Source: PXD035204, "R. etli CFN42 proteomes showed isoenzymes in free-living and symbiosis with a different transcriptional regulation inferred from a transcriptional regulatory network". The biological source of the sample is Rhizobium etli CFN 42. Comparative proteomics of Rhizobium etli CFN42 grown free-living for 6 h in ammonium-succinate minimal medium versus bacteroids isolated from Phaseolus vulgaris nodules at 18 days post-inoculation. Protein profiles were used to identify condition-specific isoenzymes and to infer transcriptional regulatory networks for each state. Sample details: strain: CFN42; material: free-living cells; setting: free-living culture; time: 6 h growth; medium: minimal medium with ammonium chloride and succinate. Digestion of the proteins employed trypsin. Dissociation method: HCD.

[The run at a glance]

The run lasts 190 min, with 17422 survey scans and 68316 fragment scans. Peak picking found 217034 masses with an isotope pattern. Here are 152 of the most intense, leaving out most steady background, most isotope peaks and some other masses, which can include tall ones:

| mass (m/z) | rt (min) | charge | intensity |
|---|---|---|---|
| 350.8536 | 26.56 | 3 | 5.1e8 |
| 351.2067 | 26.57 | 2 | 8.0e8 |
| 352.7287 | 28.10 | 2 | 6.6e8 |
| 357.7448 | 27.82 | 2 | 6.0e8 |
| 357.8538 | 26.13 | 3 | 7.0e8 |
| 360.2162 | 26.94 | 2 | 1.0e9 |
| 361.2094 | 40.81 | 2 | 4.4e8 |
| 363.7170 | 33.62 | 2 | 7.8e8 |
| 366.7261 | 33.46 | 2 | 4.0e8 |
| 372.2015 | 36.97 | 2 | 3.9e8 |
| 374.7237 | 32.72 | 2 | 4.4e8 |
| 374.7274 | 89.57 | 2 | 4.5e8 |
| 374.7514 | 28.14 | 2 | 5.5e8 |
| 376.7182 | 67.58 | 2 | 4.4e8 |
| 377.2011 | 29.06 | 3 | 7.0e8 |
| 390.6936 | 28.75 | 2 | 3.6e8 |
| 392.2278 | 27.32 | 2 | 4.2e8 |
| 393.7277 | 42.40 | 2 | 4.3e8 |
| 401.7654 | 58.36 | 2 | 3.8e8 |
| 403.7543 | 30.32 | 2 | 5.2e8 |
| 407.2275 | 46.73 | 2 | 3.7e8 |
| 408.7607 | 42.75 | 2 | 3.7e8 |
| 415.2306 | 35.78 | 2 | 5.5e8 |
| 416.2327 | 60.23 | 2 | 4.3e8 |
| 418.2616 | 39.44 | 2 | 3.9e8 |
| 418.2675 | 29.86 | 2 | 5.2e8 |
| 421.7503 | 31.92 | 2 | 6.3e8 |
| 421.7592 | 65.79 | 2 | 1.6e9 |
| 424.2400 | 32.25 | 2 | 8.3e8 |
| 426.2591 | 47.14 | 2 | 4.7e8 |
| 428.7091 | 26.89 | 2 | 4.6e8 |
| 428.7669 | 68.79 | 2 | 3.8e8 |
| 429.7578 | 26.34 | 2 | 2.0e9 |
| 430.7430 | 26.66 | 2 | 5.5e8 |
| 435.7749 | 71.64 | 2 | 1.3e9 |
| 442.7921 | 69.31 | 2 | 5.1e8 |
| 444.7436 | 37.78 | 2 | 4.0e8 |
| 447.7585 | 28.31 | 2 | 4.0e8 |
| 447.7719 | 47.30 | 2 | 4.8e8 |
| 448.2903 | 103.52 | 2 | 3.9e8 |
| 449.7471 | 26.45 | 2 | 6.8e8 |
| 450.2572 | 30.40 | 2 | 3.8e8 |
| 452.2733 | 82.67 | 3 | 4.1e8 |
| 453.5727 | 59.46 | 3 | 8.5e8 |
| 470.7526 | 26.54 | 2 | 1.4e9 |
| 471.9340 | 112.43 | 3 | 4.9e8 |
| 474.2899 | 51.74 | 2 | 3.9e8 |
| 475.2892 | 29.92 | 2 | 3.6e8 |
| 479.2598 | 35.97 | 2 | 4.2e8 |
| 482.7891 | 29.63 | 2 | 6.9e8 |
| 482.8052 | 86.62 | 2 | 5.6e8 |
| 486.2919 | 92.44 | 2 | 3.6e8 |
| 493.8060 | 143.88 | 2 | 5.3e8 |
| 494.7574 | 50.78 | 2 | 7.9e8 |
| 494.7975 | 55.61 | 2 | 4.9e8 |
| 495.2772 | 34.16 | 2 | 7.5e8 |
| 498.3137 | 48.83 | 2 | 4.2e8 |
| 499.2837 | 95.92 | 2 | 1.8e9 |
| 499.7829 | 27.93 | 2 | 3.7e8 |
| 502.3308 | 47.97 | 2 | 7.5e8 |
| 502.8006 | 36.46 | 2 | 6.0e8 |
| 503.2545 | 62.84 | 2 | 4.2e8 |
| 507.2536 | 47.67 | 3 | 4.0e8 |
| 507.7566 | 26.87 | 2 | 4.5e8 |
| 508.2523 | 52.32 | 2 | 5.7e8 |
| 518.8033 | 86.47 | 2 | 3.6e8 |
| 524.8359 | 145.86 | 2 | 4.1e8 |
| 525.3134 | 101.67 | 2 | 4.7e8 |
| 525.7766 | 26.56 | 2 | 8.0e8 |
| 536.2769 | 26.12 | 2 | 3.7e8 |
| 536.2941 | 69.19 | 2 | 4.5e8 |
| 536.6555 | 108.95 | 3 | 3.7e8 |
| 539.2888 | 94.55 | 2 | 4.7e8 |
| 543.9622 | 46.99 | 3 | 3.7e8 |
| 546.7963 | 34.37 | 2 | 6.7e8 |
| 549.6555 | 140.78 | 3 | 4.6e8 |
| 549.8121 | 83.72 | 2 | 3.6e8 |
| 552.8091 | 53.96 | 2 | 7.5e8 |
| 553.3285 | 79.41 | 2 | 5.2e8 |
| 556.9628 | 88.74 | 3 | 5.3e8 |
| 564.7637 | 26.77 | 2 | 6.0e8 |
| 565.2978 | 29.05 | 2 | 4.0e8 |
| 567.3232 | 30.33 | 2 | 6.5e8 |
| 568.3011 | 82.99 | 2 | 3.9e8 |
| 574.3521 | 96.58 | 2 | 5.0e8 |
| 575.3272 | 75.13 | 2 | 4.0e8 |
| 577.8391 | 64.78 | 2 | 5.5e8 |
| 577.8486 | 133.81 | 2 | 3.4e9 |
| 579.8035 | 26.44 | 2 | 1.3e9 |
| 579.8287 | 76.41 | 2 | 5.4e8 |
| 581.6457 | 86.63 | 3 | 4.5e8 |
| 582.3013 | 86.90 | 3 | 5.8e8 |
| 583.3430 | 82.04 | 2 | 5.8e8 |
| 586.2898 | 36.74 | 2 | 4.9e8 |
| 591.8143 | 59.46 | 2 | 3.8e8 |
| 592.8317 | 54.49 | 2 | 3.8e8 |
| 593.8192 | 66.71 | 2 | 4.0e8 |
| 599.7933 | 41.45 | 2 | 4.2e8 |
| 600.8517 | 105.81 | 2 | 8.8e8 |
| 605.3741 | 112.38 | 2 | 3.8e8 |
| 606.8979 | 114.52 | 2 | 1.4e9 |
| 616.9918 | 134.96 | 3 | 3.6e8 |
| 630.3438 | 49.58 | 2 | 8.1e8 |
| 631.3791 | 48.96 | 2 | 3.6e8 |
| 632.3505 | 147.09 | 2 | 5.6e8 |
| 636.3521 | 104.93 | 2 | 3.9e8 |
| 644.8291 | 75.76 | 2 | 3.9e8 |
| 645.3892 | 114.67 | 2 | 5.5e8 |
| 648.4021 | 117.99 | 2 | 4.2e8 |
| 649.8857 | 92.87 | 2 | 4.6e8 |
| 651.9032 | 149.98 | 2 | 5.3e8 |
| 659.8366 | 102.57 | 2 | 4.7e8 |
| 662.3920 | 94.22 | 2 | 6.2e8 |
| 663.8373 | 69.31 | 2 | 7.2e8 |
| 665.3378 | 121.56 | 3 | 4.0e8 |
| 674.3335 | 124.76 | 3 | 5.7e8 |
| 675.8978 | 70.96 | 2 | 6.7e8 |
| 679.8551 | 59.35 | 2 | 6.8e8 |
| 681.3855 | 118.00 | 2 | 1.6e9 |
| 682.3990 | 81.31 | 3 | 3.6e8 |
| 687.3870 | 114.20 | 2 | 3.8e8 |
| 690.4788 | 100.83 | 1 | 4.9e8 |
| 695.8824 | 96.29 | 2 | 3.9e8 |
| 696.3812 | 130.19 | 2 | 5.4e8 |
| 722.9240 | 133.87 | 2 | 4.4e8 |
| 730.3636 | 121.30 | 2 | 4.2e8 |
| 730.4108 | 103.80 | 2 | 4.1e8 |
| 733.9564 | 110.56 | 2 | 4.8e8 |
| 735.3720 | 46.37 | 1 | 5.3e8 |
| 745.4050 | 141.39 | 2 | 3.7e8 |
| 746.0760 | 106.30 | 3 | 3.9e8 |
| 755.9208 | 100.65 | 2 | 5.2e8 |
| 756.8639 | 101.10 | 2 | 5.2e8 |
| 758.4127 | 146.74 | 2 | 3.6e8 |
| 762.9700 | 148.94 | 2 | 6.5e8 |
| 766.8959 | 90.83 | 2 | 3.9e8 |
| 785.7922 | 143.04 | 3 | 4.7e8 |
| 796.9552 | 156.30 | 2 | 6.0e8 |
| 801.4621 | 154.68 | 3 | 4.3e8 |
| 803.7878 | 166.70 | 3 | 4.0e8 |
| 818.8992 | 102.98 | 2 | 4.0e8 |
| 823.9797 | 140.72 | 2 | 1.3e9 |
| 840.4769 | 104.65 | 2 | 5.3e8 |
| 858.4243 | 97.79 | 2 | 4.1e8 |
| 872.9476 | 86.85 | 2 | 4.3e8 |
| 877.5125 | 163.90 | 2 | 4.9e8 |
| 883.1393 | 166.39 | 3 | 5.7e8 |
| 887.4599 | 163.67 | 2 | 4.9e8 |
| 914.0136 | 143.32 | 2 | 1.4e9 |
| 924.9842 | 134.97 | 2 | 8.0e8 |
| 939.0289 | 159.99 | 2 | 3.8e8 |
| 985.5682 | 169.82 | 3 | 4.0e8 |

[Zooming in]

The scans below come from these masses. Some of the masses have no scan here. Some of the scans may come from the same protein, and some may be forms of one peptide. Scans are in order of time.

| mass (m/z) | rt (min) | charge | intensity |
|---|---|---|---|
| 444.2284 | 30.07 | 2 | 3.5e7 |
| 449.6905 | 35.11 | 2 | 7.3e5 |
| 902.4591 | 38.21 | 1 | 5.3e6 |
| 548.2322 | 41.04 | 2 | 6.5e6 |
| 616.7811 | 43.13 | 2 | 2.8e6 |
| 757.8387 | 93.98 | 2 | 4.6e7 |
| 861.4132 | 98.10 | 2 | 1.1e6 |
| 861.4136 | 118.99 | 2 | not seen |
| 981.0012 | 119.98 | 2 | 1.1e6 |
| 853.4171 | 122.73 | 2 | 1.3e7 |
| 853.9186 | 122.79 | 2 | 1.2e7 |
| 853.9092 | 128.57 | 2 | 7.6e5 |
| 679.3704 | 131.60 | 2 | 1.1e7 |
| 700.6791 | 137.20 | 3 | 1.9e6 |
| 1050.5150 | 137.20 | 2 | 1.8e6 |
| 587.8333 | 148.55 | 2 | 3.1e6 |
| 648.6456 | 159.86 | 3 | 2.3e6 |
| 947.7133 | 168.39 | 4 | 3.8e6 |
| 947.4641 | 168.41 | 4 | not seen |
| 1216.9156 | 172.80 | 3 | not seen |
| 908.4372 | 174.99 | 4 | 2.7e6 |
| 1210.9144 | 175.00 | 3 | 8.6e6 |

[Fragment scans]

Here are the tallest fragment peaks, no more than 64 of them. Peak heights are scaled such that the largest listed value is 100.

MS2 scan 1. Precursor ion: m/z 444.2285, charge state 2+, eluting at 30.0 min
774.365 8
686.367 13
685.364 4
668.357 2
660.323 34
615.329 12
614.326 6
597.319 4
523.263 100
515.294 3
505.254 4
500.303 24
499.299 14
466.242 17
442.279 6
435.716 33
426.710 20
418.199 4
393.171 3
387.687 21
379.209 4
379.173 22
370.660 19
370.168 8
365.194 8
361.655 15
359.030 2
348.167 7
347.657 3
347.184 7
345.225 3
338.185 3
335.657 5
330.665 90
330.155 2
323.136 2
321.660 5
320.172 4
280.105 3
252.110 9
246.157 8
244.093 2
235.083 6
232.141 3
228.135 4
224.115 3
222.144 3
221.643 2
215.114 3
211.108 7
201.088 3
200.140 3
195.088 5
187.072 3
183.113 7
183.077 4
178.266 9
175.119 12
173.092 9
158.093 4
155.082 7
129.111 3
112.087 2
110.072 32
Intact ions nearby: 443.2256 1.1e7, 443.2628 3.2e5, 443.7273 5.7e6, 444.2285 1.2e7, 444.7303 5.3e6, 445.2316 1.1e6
Candidate: LNHGSFGR (0.99)
Fragment annotation:
  175.119 y(1) +R
  232.141 y(2) +G
  379.209 y(3) +F
  466.242 y(4) +S
  523.263 y(5) +G
  660.323 y(6) +H
  330.665 y(6)(2+)
  774.365 y(7) +N
  387.687 y(7)(2+)
  228.135 b(2) +LN
  365.194 b(3) +H
  158.093 y(1)-17
  215.114 y(2)-17
  505.254 y(5)-18
  321.660 y(6)-18(2+)
  379.173 y(7)-17(2+)
  211.108 b(2)-17
  347.184 b(3)-18
  348.167 b(3)-17
  200.140 a(2)
  435.716 p-17(2+)
  195.088 int(HG)
  224.115 int(NH-28)
  252.110 int(NH)
  110.072 imm H
  112.087 imm R-17

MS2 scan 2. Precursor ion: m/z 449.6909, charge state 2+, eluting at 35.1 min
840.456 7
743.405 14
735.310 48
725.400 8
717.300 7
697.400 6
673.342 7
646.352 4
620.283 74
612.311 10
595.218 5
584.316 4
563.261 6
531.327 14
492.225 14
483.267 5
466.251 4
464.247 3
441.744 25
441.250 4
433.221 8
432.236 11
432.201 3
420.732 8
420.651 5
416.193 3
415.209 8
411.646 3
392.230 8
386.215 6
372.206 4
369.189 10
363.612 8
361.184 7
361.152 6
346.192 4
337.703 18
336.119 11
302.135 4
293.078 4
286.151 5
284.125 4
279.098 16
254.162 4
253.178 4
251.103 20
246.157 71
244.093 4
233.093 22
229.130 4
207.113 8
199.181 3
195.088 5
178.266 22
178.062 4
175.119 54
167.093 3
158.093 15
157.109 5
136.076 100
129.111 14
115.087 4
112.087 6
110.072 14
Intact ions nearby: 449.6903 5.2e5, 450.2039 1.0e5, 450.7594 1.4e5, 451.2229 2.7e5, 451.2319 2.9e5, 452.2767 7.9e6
Candidate: YN(+0.98)GAMDAR (0.99)
Fragment annotation:
  175.119 y(1) +R
  246.157 y(2) +A
  361.184 y(3) +D
  492.225 y(4) +M
  563.261 y(5) +A
  620.283 y(6) +G
  735.310 y(7) +N(+0.98)
  279.098 b(2) +YN(+0.98)
  336.119 b(3) +G
  157.109 y(1)-18
  158.093 y(1)-17
  229.130 y(2)-17
  302.135 y(6)-17(2+)
  717.300 y(7)-18
  251.103 a(2)
  244.093 int(N(+0.98)GA)
  112.087 imm R-17
  136.076 imm Y

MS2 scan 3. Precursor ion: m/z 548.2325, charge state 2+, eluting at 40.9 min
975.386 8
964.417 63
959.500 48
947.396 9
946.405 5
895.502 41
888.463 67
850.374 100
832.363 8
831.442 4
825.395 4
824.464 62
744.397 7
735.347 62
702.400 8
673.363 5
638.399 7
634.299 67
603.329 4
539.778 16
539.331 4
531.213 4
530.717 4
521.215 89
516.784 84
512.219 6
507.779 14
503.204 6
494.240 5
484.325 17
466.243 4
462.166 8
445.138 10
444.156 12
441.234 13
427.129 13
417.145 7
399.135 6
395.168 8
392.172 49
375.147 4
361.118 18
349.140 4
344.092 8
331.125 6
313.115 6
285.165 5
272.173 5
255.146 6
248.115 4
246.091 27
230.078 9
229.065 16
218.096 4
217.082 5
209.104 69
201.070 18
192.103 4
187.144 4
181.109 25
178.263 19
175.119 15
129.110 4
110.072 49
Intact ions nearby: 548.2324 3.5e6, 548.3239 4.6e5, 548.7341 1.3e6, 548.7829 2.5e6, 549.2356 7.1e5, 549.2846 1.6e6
Candidate: MNDTIEGC(+57.02)R (0.99)
Fragment annotation:
  175.119 y(1) +R
  392.172 y(3) +GC(+57.02)
  521.215 y(4) +E
  634.299 y(5) +I
  735.347 y(6) +T
  850.374 y(7) +D
  964.417 y(8) +N
  246.091 b(2) +MN
  361.118 b(3) +D
  462.166 b(4) +T
  375.147 y(3)-17
  503.204 y(4)-18
  832.363 y(7)-18
  946.405 y(8)-18
  947.396 y(8)-17
  229.065 b(2)-17
  344.092 b(3)-17
  444.156 b(4)-18
  445.138 b(4)-17
  218.096 a(2)
  217.082 int(DT)
  230.078 int(ND)
  313.115 int(NDT-18)
  331.125 int(NDT)
Further peaks fit a co-eluting peptide: HAGEVM(+15.99)LAPR/2 at m/z 548.78, with b(2) 209.104, y(2) 272.173, b(4) 395.168, b(5) 494.240, y(5) 603.329, y(6) 702.400, b(8) 825.395, y(7) 831.442, y(8) 888.463, y(9) 959.500

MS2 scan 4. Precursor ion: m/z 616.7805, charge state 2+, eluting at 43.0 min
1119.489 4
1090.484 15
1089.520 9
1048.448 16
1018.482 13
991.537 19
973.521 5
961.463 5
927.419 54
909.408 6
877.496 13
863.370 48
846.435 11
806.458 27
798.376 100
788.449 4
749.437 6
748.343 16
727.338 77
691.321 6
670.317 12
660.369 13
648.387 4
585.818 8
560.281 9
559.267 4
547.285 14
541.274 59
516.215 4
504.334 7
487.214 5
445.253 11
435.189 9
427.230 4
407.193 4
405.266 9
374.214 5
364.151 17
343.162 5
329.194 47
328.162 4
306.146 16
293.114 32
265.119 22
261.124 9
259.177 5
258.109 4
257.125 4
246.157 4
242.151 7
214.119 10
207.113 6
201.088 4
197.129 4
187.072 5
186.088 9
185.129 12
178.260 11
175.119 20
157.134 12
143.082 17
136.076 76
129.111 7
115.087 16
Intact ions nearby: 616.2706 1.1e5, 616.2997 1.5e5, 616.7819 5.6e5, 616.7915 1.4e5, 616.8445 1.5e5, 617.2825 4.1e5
Candidate: AAYEAGEPDGPR (0.99)
Fragment annotation:
  175.119 y(1) +R
  329.194 y(3) +GP
  541.274 y(5) +PD
  670.317 y(6) +E
  727.338 y(7) +G
  798.376 y(8) +A
  927.419 y(9) +E
  1090.484 y(10) +Y
  143.082 b(2) +AA
  306.146 b(3) +Y
  435.189 b(4) +E
  909.408 y(9)-18
  115.087 a(2)
  407.193 a(4)
  187.072 int(GE)
  201.088 int(EA)
  258.109 int(EAG)
  265.119 int(YE-28)
  293.114 int(YE)
  364.151 int(AYE)
  136.076 imm Y
Further peaks fit a co-eluting peptide: AAAGDGEIATAER/2 at m/z 616.30, with b(3) 214.119, y(5) 547.285, y(6) 660.369, y(8) 846.435, y(9) 961.463, y(10) 1018.482, y(11) 1089.520

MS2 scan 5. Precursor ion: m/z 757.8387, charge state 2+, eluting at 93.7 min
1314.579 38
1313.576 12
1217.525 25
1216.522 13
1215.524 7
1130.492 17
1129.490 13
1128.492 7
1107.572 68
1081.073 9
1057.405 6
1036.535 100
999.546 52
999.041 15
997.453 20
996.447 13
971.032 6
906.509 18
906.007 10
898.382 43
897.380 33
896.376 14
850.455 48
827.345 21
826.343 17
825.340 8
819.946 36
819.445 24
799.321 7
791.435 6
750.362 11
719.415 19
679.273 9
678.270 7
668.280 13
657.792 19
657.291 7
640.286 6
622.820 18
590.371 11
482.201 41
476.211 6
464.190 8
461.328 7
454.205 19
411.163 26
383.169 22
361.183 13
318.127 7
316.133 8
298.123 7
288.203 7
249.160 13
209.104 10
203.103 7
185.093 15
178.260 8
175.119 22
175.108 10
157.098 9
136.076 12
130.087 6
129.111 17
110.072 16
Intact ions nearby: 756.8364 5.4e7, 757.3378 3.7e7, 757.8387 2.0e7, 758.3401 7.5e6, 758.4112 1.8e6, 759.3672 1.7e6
Candidate: unknown
Part of the spectrum fits: TTPSMVAFSDDGER/2 at m/z 756.84, with y(1) 175.119, b(2) 203.103, y(3) 361.183, y(4) 476.211, y(6) 678.270, y(7) 825.340, y(8) 896.376

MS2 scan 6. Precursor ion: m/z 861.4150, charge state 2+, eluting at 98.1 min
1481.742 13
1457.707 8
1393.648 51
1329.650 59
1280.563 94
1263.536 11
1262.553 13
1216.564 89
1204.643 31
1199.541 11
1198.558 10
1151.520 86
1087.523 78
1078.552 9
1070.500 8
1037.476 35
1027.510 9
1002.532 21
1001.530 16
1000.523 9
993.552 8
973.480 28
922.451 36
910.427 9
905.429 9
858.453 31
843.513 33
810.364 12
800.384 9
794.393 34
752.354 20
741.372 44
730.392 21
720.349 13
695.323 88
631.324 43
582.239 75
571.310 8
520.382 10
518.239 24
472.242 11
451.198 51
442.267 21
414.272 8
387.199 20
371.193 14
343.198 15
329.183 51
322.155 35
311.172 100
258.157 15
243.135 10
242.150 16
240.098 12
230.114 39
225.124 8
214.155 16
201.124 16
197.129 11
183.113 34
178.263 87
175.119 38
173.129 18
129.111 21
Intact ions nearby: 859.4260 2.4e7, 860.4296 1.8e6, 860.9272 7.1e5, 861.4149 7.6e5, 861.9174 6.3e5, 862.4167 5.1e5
Candidate: VTQLENDQVLMEM(+15.99)R (0.98)
Fragment annotation:
  175.119 y(1) +R
  322.155 y(2) +M(+15.99)
  451.198 y(3) +E
  582.239 y(4) +M
  695.323 y(5) +L
  794.393 y(6) +V
  922.451 y(7) +Q
  1037.476 y(8) +D
  1151.520 y(9) +N
  1280.563 y(10) +E
  1393.648 y(11) +L
  201.124 b(2) +VT
  329.183 b(3) +Q
  442.267 b(4) +L
  571.310 b(5) +E
  800.384 b(7) +ND
  1027.510 b(9) +QV
  258.157 y(2)-64
  387.199 y(3)-64
  518.239 y(4)-64
  631.324 y(5)-64
  730.392 y(6)-64
  858.453 y(7)-64
  905.429 y(7)-17
  973.480 y(8)-64
  1087.523 y(9)-64
  1216.564 y(10)-64
  1262.553 y(10)-18
  1263.536 y(10)-17
  1329.650 y(11)-64
  1457.707 y(12)-64
  752.354 y(12)-18(2+)
  183.113 b(2)-18
  311.172 b(3)-18
  910.427 b(8)-18
  173.129 a(2)
  414.272 a(4)
  214.155 int(QL-28)
  225.124 int(LE-18)
  230.114 int(TQ)
  242.150 int(QL)
  243.135 int(LE)
  343.198 int(TQL)
  371.193 int(QLE)
  472.242 int(TQLE)

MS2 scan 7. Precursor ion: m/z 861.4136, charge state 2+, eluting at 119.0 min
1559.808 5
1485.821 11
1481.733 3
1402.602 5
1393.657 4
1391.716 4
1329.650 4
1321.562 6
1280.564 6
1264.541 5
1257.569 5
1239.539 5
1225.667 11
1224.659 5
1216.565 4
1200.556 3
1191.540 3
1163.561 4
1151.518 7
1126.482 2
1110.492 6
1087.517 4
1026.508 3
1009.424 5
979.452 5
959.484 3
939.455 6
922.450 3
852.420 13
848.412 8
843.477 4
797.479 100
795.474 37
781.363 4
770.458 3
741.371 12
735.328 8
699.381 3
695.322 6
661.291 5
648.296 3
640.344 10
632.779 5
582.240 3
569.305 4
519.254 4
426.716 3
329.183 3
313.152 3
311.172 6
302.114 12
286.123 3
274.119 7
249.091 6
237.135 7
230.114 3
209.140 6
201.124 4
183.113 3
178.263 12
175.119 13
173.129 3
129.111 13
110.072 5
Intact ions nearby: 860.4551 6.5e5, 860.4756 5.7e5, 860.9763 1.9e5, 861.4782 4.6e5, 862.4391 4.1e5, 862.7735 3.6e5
The same precursor as scan 6, but 21 min later. A modification may sit on another residue here, which would move the fragments between the two sites. Recurring here: that scan's b(3), y(1), y(4), y(5), y(7), y(9), y(10) and y(11).
Candidate: VTQLENDQVLM(+15.99)EMR (0.65); VTQLENDQVLMEM(+15.99)R (0.35)
Positional isomers that this scan does not fully resolve.
Fragment annotation, assuming the first:
  175.119 y(1) +R
  582.240 y(4) +M(+15.99)EM
  695.322 y(5) +L
  922.450 y(7) +QV
  1151.518 y(9) +ND
  1280.564 y(10) +E
  1393.657 y(11) +L
  201.124 b(2) +VT
  329.183 b(3) +Q
  1087.517 y(9)-64
  1216.565 y(10)-64
  1329.650 y(11)-64
  183.113 b(2)-18
  311.172 b(3)-18
  173.129 a(2)

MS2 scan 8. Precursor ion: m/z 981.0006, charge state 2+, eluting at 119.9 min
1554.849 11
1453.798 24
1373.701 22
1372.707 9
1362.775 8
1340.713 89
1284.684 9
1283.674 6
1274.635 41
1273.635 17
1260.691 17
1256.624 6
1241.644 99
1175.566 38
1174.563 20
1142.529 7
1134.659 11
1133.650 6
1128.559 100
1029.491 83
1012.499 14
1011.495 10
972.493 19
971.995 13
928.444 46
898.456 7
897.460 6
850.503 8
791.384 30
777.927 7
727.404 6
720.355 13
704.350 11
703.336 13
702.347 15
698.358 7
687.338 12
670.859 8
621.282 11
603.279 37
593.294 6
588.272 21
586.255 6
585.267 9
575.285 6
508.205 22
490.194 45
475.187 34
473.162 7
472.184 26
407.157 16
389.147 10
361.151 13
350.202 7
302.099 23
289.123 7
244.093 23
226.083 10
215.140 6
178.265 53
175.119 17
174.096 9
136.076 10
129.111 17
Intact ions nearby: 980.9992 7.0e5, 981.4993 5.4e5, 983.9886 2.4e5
Candidate: ENYTIVIVTHSMQQAAR (0.99)
Fragment annotation:
  175.119 y(1) +R
  704.350 y(6)
  791.384 y(7) +S
  928.444 y(8) +H
  1029.491 y(9) +T
  1128.559 y(10) +V
  1241.644 y(11) +I
  1340.713 y(12) +V
  670.859 y(12)(2+)
  1453.798 y(13) +I
  727.404 y(13)(2+)
  1554.849 y(14) +T
  777.927 y(14)(2+)
  244.093 b(2) +EN
  407.157 b(3) +Y
  508.205 b(4) +T
  720.355 b(6) +IV
  226.083 b(2)-18
  389.147 b(3)-18
  490.194 b(4)-18
  603.279 b(5)-18
  702.347 b(6)-18
  703.336 b(6)-17
  971.995 p-18(2+)
  972.493 p-17(2+)
  215.140 int(TI)
  136.076 imm Y

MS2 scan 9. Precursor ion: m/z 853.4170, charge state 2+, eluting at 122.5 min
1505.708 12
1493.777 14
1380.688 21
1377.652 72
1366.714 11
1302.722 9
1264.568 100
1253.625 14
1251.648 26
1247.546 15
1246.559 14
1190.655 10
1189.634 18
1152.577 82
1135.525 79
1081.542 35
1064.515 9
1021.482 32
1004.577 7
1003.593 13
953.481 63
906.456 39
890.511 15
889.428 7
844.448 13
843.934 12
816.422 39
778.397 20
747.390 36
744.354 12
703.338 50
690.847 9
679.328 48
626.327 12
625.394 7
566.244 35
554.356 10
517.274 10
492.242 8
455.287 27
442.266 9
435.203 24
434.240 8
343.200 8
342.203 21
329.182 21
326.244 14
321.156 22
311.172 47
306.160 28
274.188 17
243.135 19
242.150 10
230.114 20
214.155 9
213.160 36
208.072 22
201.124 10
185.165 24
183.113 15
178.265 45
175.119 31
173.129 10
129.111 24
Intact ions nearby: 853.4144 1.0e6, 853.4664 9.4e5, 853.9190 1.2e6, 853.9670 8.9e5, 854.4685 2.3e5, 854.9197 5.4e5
Against scan 6, the neutral mass is about 16.00 Da lighter. Shared peaks include scan 6's b(2), b(3), b(4) and y(1). Moved by the same mass: that scan's y(2) to 306.160, y(3) to 435.203, y(4) to 566.244, y(5) to 679.328, y(6) to 778.397.
Candidate: VTQLENDQVLMEMR (0.99)
Fragment annotation:
  175.119 y(1) +R
  306.160 y(2) +M
  435.203 y(3) +E
  566.244 y(4) +M
  679.328 y(5) +L
  778.397 y(6) +V
  906.456 y(7) +Q
  1021.482 y(8) +D
  1135.525 y(9) +N
  1264.568 y(10) +E
  1377.652 y(11) +L
  1505.708 y(12) +Q
  201.124 b(2) +VT
  329.182 b(3) +Q
  442.266 b(4) +L
  889.428 y(7)-17
  1246.559 y(10)-18
  1247.546 y(10)-17
  744.354 y(12)-18(2+)
  183.113 b(2)-18
  311.172 b(3)-18
  1253.625 b(11)-18
  173.129 a(2)
  214.155 int(QL-28)
  230.114 int(TQ)
  242.150 int(QL)
  243.135 int(LE)
  343.200 int(TQL)
Further peaks fit a co-eluting peptide: LVLEVAQHLGENEVR/2 at m/z 853.47, with b(2) 213.160, y(2) 274.188, b(3) 326.244, b(4) 455.287, y(4) 517.274, b(5) 554.356, b(6) 625.394, y(6) 703.338, y(7) 816.422, b(8) 890.511, y(8) 953.481, b(9) 1003.593, y(9) 1081.542, y(10) 1152.577, y(11) 1251.648, y(12) 1380.688, y(13) 1493.777

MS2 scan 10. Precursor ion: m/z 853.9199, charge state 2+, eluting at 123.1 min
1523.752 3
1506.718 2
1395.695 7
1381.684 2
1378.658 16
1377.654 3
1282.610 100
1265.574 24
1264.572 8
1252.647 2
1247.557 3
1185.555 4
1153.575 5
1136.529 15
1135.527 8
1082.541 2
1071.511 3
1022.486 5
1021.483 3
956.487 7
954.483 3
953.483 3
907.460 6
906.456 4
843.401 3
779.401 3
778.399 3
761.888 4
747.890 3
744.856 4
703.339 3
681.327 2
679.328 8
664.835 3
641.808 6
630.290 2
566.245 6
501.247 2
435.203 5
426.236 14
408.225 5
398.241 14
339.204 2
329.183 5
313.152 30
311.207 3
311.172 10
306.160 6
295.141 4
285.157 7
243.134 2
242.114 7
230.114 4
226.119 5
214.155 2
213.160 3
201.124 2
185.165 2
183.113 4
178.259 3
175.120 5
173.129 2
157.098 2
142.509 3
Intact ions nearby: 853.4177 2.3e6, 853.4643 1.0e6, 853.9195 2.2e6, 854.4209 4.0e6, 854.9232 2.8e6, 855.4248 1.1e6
Candidate: VTQLENDQVLMEMR with an M+1 precursor (0.99)
Fragment annotation:
  175.120 y(1) +R
  306.160 y(2) +M
  435.203 y(3) +E
  566.245 y(4) +M
  679.328 y(5) +L
  778.399 y(6) +V
  906.456 y(7) +Q
  1021.483 y(8) +D
  1135.527 y(9) +N
  1264.572 y(10) +E
  1377.654 y(11) +L
  201.124 b(2) +VT
  329.183 b(3) +Q
  183.113 b(2)-18
  311.172 b(3)-18
  173.129 a(2)
  779.401 y(6) iso1
  907.460 y(7) iso1
  1022.486 y(8) iso1
  1136.529 y(9) iso1
  1265.574 y(10) iso1
  1378.658 y(11) iso1

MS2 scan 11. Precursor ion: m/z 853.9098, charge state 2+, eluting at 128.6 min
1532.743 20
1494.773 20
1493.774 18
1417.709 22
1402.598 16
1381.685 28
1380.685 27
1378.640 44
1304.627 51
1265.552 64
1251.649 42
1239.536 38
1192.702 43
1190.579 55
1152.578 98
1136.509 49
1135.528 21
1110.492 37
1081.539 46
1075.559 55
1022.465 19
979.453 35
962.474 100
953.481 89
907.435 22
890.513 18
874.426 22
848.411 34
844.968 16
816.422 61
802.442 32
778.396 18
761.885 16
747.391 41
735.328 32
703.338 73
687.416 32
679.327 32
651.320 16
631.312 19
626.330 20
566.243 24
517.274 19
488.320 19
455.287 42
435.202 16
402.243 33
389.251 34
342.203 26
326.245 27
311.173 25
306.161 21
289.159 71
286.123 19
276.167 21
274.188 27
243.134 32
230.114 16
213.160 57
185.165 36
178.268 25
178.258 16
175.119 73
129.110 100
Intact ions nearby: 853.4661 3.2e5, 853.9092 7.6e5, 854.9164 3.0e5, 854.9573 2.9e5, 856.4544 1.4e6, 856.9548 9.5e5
Relative to scan 9, this peptide measures about 0.99 Da heavier. Shared peaks include scan 9's y(1), y(2), y(3), y(4), y(5) and y(6). Shifted by that mass: scan 9's y(7) to 907.435, y(8) to 1022.465, y(9) to 1136.509, y(10) to 1265.552, y(11) to 1378.640.
Candidate: VTQLENDQ(+0.98)VLMEMR (0.99)
Fragment annotation:
  175.119 y(1) +R
  306.161 y(2) +M
  435.202 y(3) +E
  566.243 y(4) +M
  679.327 y(5) +L
  778.396 y(6) +V
  907.435 y(7) +Q(+0.98)
  1022.465 y(8) +D
  1136.509 y(9) +N
  1265.552 y(10) +E
  1378.640 y(11) +L
  311.173 b(3)-18

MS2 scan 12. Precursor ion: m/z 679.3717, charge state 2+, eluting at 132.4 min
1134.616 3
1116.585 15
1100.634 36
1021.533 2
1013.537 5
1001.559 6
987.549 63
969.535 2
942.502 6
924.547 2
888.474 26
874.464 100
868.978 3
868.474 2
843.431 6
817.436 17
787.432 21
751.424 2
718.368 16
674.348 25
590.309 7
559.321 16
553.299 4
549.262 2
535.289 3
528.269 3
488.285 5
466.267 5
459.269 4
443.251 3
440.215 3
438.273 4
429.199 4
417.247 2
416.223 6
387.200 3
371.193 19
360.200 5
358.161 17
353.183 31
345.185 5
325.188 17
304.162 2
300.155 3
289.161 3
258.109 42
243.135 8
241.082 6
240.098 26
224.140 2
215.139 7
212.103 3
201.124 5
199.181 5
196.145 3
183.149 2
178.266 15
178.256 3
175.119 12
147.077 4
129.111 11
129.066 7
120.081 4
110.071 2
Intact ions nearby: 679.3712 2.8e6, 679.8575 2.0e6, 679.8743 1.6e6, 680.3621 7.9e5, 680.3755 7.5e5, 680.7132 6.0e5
Candidate: EQIISIDAALER (0.99)
Fragment annotation:
  175.119 y(1) +R
  304.162 y(2) +E
  417.247 y(3) +L
  488.285 y(4) +A
  559.321 y(5) +A
  674.348 y(6) +D
  787.432 y(7) +I
  874.464 y(8) +S
  987.549 y(9) +I
  1100.634 y(10) +I
  258.109 b(2) +EQ
  371.193 b(3) +I
  969.535 y(9)-18
  240.098 b(2)-18
  241.082 b(2)-17
  353.183 b(3)-18
  466.267 b(4)-18
  553.299 b(5)-18
  201.124 int(IS)
  300.155 int(IDA)
Further peaks fit a co-eluting peptide: LEDIAVQMVAGGR/2 at m/z 679.86, with b(2) 243.135, y(3) 289.161, b(3) 358.161, y(4) 360.200, y(5) 459.269, y(6) 590.309, y(7) 718.368, y(8) 817.436, y(9) 888.474, y(10) 1001.559, y(11) 1116.585

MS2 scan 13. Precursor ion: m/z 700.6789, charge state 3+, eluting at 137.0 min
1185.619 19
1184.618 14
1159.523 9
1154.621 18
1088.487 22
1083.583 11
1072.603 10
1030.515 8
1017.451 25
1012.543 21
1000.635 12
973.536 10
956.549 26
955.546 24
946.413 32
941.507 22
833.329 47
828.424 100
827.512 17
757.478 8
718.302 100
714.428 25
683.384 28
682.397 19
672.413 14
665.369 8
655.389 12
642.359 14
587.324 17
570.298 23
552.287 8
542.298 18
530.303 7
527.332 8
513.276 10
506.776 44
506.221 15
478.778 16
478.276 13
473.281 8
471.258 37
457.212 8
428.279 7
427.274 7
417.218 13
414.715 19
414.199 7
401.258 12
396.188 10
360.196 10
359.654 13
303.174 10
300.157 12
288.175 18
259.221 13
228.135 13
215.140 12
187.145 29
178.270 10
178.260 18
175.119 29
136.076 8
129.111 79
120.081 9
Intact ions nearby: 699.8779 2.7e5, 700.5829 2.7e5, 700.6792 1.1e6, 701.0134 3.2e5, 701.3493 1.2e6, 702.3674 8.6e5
Candidate: RVSAIDADLAAALDPDSEDR (0.99)
Fragment annotation:
  175.119 y(1) +R
  506.221 y(4) +SED
  718.302 y(6) +PD
  359.654 y(6)(2+)
  833.329 y(7) +D
  946.413 y(8) +L
  1017.451 y(9) +A
  1088.487 y(10) +A
  1159.523 y(11) +A
  527.332 b(5)
  642.359 b(6) +D
  828.424 b(8) +AD
  414.715 b(8)(2+)
  941.507 b(9) +L
  471.258 b(9)(2+)
  1012.543 b(10) +A
  506.776 b(10)(2+)
  1083.583 b(11) +A
  542.298 b(11)(2+)
  1154.621 b(12) +A
  300.157 int(AID)

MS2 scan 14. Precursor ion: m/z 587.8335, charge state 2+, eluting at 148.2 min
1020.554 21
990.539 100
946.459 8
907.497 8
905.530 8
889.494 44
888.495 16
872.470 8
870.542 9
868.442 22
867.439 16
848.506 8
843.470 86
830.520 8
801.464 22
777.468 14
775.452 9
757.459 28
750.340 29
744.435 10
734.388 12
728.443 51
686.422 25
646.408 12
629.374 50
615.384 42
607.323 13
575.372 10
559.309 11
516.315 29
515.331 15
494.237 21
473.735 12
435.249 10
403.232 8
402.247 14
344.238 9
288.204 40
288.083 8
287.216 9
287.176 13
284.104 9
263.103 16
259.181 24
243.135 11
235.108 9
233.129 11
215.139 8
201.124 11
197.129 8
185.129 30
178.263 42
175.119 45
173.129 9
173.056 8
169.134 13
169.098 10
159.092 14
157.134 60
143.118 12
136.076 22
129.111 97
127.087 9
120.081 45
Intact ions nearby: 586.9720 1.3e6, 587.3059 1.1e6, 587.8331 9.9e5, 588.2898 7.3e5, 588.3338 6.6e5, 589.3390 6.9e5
Candidate: ALFDVNLNIR (0.99)
Fragment annotation:
  175.119 y(1) +R
  288.204 y(2) +I
  402.247 y(3) +N
  515.331 y(4) +L
  629.374 y(5) +N
  728.443 y(6) +V
  843.470 y(7) +D
  990.539 y(8) +F
  185.129 b(2) +AL
  157.134 a(2)
  120.081 imm F

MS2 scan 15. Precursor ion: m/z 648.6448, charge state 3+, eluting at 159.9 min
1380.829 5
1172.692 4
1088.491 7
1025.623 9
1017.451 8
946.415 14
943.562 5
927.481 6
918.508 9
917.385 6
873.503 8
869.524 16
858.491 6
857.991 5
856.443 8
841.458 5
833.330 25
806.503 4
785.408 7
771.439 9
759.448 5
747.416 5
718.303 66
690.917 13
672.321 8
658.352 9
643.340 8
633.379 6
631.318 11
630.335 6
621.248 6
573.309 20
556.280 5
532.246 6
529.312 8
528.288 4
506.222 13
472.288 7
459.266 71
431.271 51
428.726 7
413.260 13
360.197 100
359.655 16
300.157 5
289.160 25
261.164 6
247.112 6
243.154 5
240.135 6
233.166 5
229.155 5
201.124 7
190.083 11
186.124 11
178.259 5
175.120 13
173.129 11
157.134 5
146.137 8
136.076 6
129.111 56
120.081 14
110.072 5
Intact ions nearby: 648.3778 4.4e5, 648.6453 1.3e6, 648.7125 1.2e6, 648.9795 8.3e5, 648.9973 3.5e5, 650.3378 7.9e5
Relative to scan 13, the neutral mass is about 156.10 Da lighter. The peaks in common include scan 13's y(1), y(4), y(6), y(6)(2+), y(7), y(8), y(9) and y(10). Shifted by that mass: scan 13's b(8) to 672.321 (b(7) here), b(9) to 785.408 (b(8) here), b(10) to 856.443 (b(9) here), b(11) to 927.481 (b(10) here).
Candidate: VSAIDADLAAALDPDSEDR (0.99)
Fragment annotation:
  175.120 y(1) +R
  506.222 y(4) +SED
  621.248 y(5) +D
  718.303 y(6) +P
  359.655 y(6)(2+)
  833.330 y(7) +D
  946.415 y(8) +L
  1017.451 y(9) +A
  1088.491 y(10) +A
  672.321 b(7)
  785.408 b(8) +L
  856.443 b(9) +A
  927.481 b(10) +A
  240.135 b(3)-18
  300.157 int(AID)

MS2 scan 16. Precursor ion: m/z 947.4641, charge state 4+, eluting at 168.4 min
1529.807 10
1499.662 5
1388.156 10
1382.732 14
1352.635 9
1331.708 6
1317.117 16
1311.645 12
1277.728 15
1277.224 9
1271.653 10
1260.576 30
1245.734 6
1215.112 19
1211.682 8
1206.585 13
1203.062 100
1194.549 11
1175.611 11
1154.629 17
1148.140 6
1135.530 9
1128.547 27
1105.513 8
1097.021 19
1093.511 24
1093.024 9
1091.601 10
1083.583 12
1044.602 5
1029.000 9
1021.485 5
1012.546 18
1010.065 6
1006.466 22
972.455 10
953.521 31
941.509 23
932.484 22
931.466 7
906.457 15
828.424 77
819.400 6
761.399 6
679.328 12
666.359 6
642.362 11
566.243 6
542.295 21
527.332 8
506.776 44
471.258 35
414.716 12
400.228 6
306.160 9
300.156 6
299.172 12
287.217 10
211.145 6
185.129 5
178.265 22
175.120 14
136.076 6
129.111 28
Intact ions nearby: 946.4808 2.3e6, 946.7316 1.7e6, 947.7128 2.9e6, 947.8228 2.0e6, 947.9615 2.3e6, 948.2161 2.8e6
Compared with scan 13, this peptide measures about 1686.81 Da heavier. Shared peaks include that scan's b(9), b(9)(2+), b(10), b(10)(2+), b(11), b(11)(2+), b(12) and y(1). Moved by the same mass, divided by the ion's charge: scan 13's y(6)(2+) to 1203.062 (y(20)(2+) here).
Candidate: RVSAIDADLAAALDPDSEDRVTQLENDQVLMEMR (0.99)
Fragment annotation:
  175.120 y(1) +R
  306.160 y(2) +M
  566.243 y(4) +ME
  679.328 y(5) +L
  906.457 y(7) +QV
  1021.485 y(8) +D
  1135.530 y(9) +N
  931.466 y(15)(2+)
  1097.021 y(18)(2+) +SED
  1203.062 y(20)(2+) +PD
  1260.576 y(21)(2+) +D
  1317.117 y(22)(2+) +L
  1352.635 y(23)(2+) +A
  1388.156 y(24)(2+) +A
  527.332 b(5)
  642.362 b(6) +D
  828.424 b(8) +AD
  414.716 b(8)(2+)
  941.509 b(9) +L
  471.258 b(9)(2+)
  1012.546 b(10) +A
  506.776 b(10)(2+)
  1083.583 b(11) +A
  542.295 b(11)(2+)
  1154.629 b(12) +A
  1382.732 b(14) +LD
  1194.549 y(20)-17(2+)
  185.129 int(AI)
  300.156 int(AID)
Further peaks fit a co-eluting peptide: FGIADVTAHYHVPLLLSPYGYSTYR/3 at m/z 947.49, with y(8) 1006.466, y(10) 1206.585, b(12) 1311.645, y(13) 1529.807

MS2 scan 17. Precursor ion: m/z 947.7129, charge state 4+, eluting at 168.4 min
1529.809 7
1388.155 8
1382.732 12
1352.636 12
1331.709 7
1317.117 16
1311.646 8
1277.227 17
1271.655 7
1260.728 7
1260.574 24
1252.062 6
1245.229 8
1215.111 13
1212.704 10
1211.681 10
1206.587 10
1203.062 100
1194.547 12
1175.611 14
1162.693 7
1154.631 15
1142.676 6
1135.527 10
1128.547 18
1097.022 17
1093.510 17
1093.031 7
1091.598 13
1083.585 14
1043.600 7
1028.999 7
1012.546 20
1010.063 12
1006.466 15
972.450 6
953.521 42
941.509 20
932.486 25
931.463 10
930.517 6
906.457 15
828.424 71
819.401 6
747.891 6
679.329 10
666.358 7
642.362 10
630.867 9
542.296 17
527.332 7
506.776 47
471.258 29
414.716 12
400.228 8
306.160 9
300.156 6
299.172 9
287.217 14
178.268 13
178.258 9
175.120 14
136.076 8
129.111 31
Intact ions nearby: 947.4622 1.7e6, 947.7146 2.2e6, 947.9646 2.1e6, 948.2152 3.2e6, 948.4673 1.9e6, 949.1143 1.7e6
Candidate: RVSAIDADLAAALDPDSEDRVTQLENDQVLMEMR with an M+1 precursor (0.90)
Fragment annotation:
  175.120 y(1) +R
  306.160 y(2) +M
  679.329 y(5) +LME
  906.457 y(7) +QV
  1135.527 y(9) +ND
  931.463 y(15)(2+)
  1097.022 y(18)(2+) +SED
  1203.062 y(20)(2+) +PD
  1260.574 y(21)(2+) +D
  1317.117 y(22)(2+) +L
  1352.636 y(23)(2+) +A
  1388.155 y(24)(2+) +A
  527.332 b(5)
  642.362 b(6) +D
  828.424 b(8) +AD
  414.716 b(8)(2+)
  941.509 b(9) +L
  471.258 b(9)(2+)
  1012.546 b(10) +A
  506.776 b(10)(2+)
  1083.585 b(11) +A
  542.296 b(11)(2+)
  1154.631 b(12) +A
  1382.732 b(14) +LD
  1194.547 y(20)-17(2+)
  1252.062 y(21)-17(2+)
  300.156 int(AID)

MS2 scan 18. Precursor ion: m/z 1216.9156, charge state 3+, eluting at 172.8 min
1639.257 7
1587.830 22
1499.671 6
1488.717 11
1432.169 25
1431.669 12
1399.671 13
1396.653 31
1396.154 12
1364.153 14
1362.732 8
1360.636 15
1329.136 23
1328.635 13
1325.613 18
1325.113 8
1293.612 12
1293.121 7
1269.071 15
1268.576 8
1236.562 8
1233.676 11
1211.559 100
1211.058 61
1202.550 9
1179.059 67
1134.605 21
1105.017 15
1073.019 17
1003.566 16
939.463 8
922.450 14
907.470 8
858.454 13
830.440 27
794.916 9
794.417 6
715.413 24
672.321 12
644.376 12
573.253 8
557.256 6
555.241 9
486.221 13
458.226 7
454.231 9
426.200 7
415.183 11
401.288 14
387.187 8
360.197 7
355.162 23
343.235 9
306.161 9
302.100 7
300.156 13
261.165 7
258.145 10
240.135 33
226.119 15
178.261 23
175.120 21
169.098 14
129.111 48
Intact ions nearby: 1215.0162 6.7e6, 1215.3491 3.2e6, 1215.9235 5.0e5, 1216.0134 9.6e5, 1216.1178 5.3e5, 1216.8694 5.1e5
Candidate: VSAIDADLAAALDPDSEDRVTQLENDQVLM(+15.99)EMR with an M+2 precursor (0.85); anything else (0.15)
Fragment annotation:
  175.120 y(1) +R
  306.161 y(2) +M
  922.450 y(7)
  939.463 y(15)(2+)
  1105.017 y(18)(2+) +SED
  1211.058 y(20)(2+) +PD
  1268.576 y(21)(2+) +D
  1325.113 y(22)(2+) +L
  1360.636 y(23)(2+) +A
  1396.154 y(24)(2+) +A
  1431.669 y(25)(2+) +A
  258.145 b(3) +VSA
  672.321 b(7)
  858.454 y(7)-64
  907.470 y(15)-64(2+)
  1073.019 y(18)-64(2+)
  1179.059 y(20)-64(2+)
  1202.550 y(20)-17(2+)
  1293.121 y(22)-64(2+)
  1328.635 y(23)-64(2+)
  1364.153 y(24)-64(2+)
  1399.671 y(25)-64(2+)
  169.098 b(2)-18
  240.135 b(3)-18
  300.156 int(AID)
  302.100 int(DAD)
  360.197 int(VLM(+15.99))
  387.187 int(SAID)
  415.183 int(IDAD)
  1211.559 y(20)(2+) iso1
  1269.071 y(21)(2+) iso1
  1325.613 y(22)(2+) iso1
  1329.136 y(23)-64(2+) iso1
  1396.653 y(24)(2+) iso1
  1432.169 y(25)(2+) iso1

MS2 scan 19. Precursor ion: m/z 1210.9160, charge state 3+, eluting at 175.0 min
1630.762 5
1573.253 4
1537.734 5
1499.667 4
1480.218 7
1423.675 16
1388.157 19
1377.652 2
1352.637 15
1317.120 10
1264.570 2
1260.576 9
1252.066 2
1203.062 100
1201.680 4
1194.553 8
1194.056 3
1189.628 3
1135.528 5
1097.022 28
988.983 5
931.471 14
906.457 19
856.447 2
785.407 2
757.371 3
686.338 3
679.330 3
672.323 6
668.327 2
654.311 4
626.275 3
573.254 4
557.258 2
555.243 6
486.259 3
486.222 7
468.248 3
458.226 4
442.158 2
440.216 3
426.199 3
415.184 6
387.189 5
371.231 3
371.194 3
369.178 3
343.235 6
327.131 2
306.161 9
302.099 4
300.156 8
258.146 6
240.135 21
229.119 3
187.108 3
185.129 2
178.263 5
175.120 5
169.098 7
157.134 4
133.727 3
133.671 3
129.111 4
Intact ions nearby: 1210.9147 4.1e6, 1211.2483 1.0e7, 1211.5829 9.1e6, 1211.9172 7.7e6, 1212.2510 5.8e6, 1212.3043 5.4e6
Compared with scan 16, this peptide measures about 156.10 Da lighter. The peaks in common include scan 16's y(9), y(15)(2+), y(18)(2+), y(20)(2+), y(21)(2+), y(22)(2+), y(23)(2+) and y(24)(2+). Shifted by that mass: scan 16's b(5) to 371.231 (b(4) here), b(6) to 486.259 (b(5) here), b(8) to 672.323 (b(7) here), b(9) to 785.407 (b(8) here), b(10) to 856.447 (b(9) here).
Candidate: VSAIDADLAAALDPDSEDRVTQLENDQVLMEMR (0.99)
Fragment annotation:
  175.120 y(1) +R
  306.161 y(2) +M
  679.330 y(5) +LME
  906.457 y(7) +QV
  1135.528 y(9) +ND
  1264.570 y(10) +E
  1377.652 y(11) +L
  931.471 y(15)(2+)
  988.983 y(16)(2+) +D
  1097.022 y(18)(2+) +SE
  1203.062 y(20)(2+) +PD
  1260.576 y(21)(2+) +D
  1317.120 y(22)(2+) +L
  1352.637 y(23)(2+) +A
  1388.157 y(24)(2+) +A
  1423.675 y(25)(2+) +A
  1480.218 y(26)(2+) +L
  1537.734 y(27)(2+) +D
  1573.253 y(28)(2+) +A
  1630.762 y(29)(2+) +D
  187.108 b(2) +VS
  258.146 b(3) +A
  371.231 b(4) +I
  486.259 b(5) +D
  672.323 b(7) +AD
  785.407 b(8) +L
  856.447 b(9) +A
  1194.056 y(20)-18(2+)
  1194.553 y(20)-17(2+)
  1252.066 y(21)-17(2+)
  169.098 b(2)-18
  240.135 b(3)-18
  468.248 b(5)-18
  654.311 b(7)-18
  343.235 a(4)
  157.134 int(AI-28)
  185.129 int(AI)
  229.119 int(ID)
  300.156 int(AID)
  302.099 int(DAD)
  371.194 int(QLE)
  387.189 int(SAID)
  415.184 int(IDAD)

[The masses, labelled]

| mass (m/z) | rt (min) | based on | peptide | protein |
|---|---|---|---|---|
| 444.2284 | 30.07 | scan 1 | LNHGSFGR | DnaK suppressor protein (Q2K1F6) |
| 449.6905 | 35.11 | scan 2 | YN(+0.98)GAMDAR | ggt2 |
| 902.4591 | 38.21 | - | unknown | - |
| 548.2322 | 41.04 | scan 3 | MNDTIEGC(+57.02)R | pstB |
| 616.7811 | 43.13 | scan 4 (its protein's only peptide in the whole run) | AAYEAGEPDGPR | Probable SAM-dependent methyltransferase protein (Q2K760) (rests on one peptide) |
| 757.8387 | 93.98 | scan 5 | unknown | - |
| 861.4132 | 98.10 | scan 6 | VTQLENDQVLMEM(+15.99)R | DnaK suppressor protein (Q2K1F6) |
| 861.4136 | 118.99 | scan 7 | VTQLENDQVLM(+15.99)EMR (site uncertain) | DnaK suppressor protein (Q2K1F6) |
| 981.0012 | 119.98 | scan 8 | ENYTIVIVTHSMQQAAR | pstB |
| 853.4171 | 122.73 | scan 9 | VTQLENDQVLMEMR | DnaK suppressor protein (Q2K1F6) |
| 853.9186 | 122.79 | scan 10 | VTQLENDQVLMEMR with an M+1 precursor | DnaK suppressor protein (Q2K1F6) |
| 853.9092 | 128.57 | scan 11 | VTQLENDQ(+0.98)VLMEMR | DnaK suppressor protein (Q2K1F6) |
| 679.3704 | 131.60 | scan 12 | EQIISIDAALER | DnaK suppressor protein (Q2K1F6) |
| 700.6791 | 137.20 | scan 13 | RVSAIDADLAAALDPDSEDR | DnaK suppressor protein (Q2K1F6) |
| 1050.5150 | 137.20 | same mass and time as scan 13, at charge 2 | RVSAIDADLAAALDPDSEDR | DnaK suppressor protein (Q2K1F6) |
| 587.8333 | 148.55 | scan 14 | ALFDVNLNIR | pstB |
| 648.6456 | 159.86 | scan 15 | VSAIDADLAAALDPDSEDR | DnaK suppressor protein (Q2K1F6) |
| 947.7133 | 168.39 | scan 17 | RVSAIDADLAAALDPDSEDRVTQLENDQVLMEMR with an M+1 precursor | DnaK suppressor protein (Q2K1F6) |
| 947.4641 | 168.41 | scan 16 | RVSAIDADLAAALDPDSEDRVTQLENDQVLMEMR | DnaK suppressor protein (Q2K1F6) |
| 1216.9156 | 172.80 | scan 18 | VSAIDADLAAALDPDSEDRVTQLENDQVLM(+15.99)EMR with an M+2 precursor | DnaK suppressor protein (Q2K1F6) |
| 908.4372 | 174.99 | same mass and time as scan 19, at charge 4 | VSAIDADLAAALDPDSEDRVTQLENDQVLMEMR | DnaK suppressor protein (Q2K1F6) |
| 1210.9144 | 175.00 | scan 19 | VSAIDADLAAALDPDSEDRVTQLENDQVLMEMR | DnaK suppressor protein (Q2K1F6) |

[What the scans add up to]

- Scans 1, 6, 7, 9, 10, 11, 12, 13, 15, 16, 17, 18 and 19: 7 peptides of DnaK suppressor protein (RHE_PC00110, Q2K1F6). These scans cover residues 19-52 and 57-76 of its 106 residues.
- Scans 3, 8 and 14: 3 peptides of Phosphate import ATP-binding protein PstB (pstB, Q2KCV5). These scans cover residues 38-47, 72-80 and 215-231 of its 271 residues.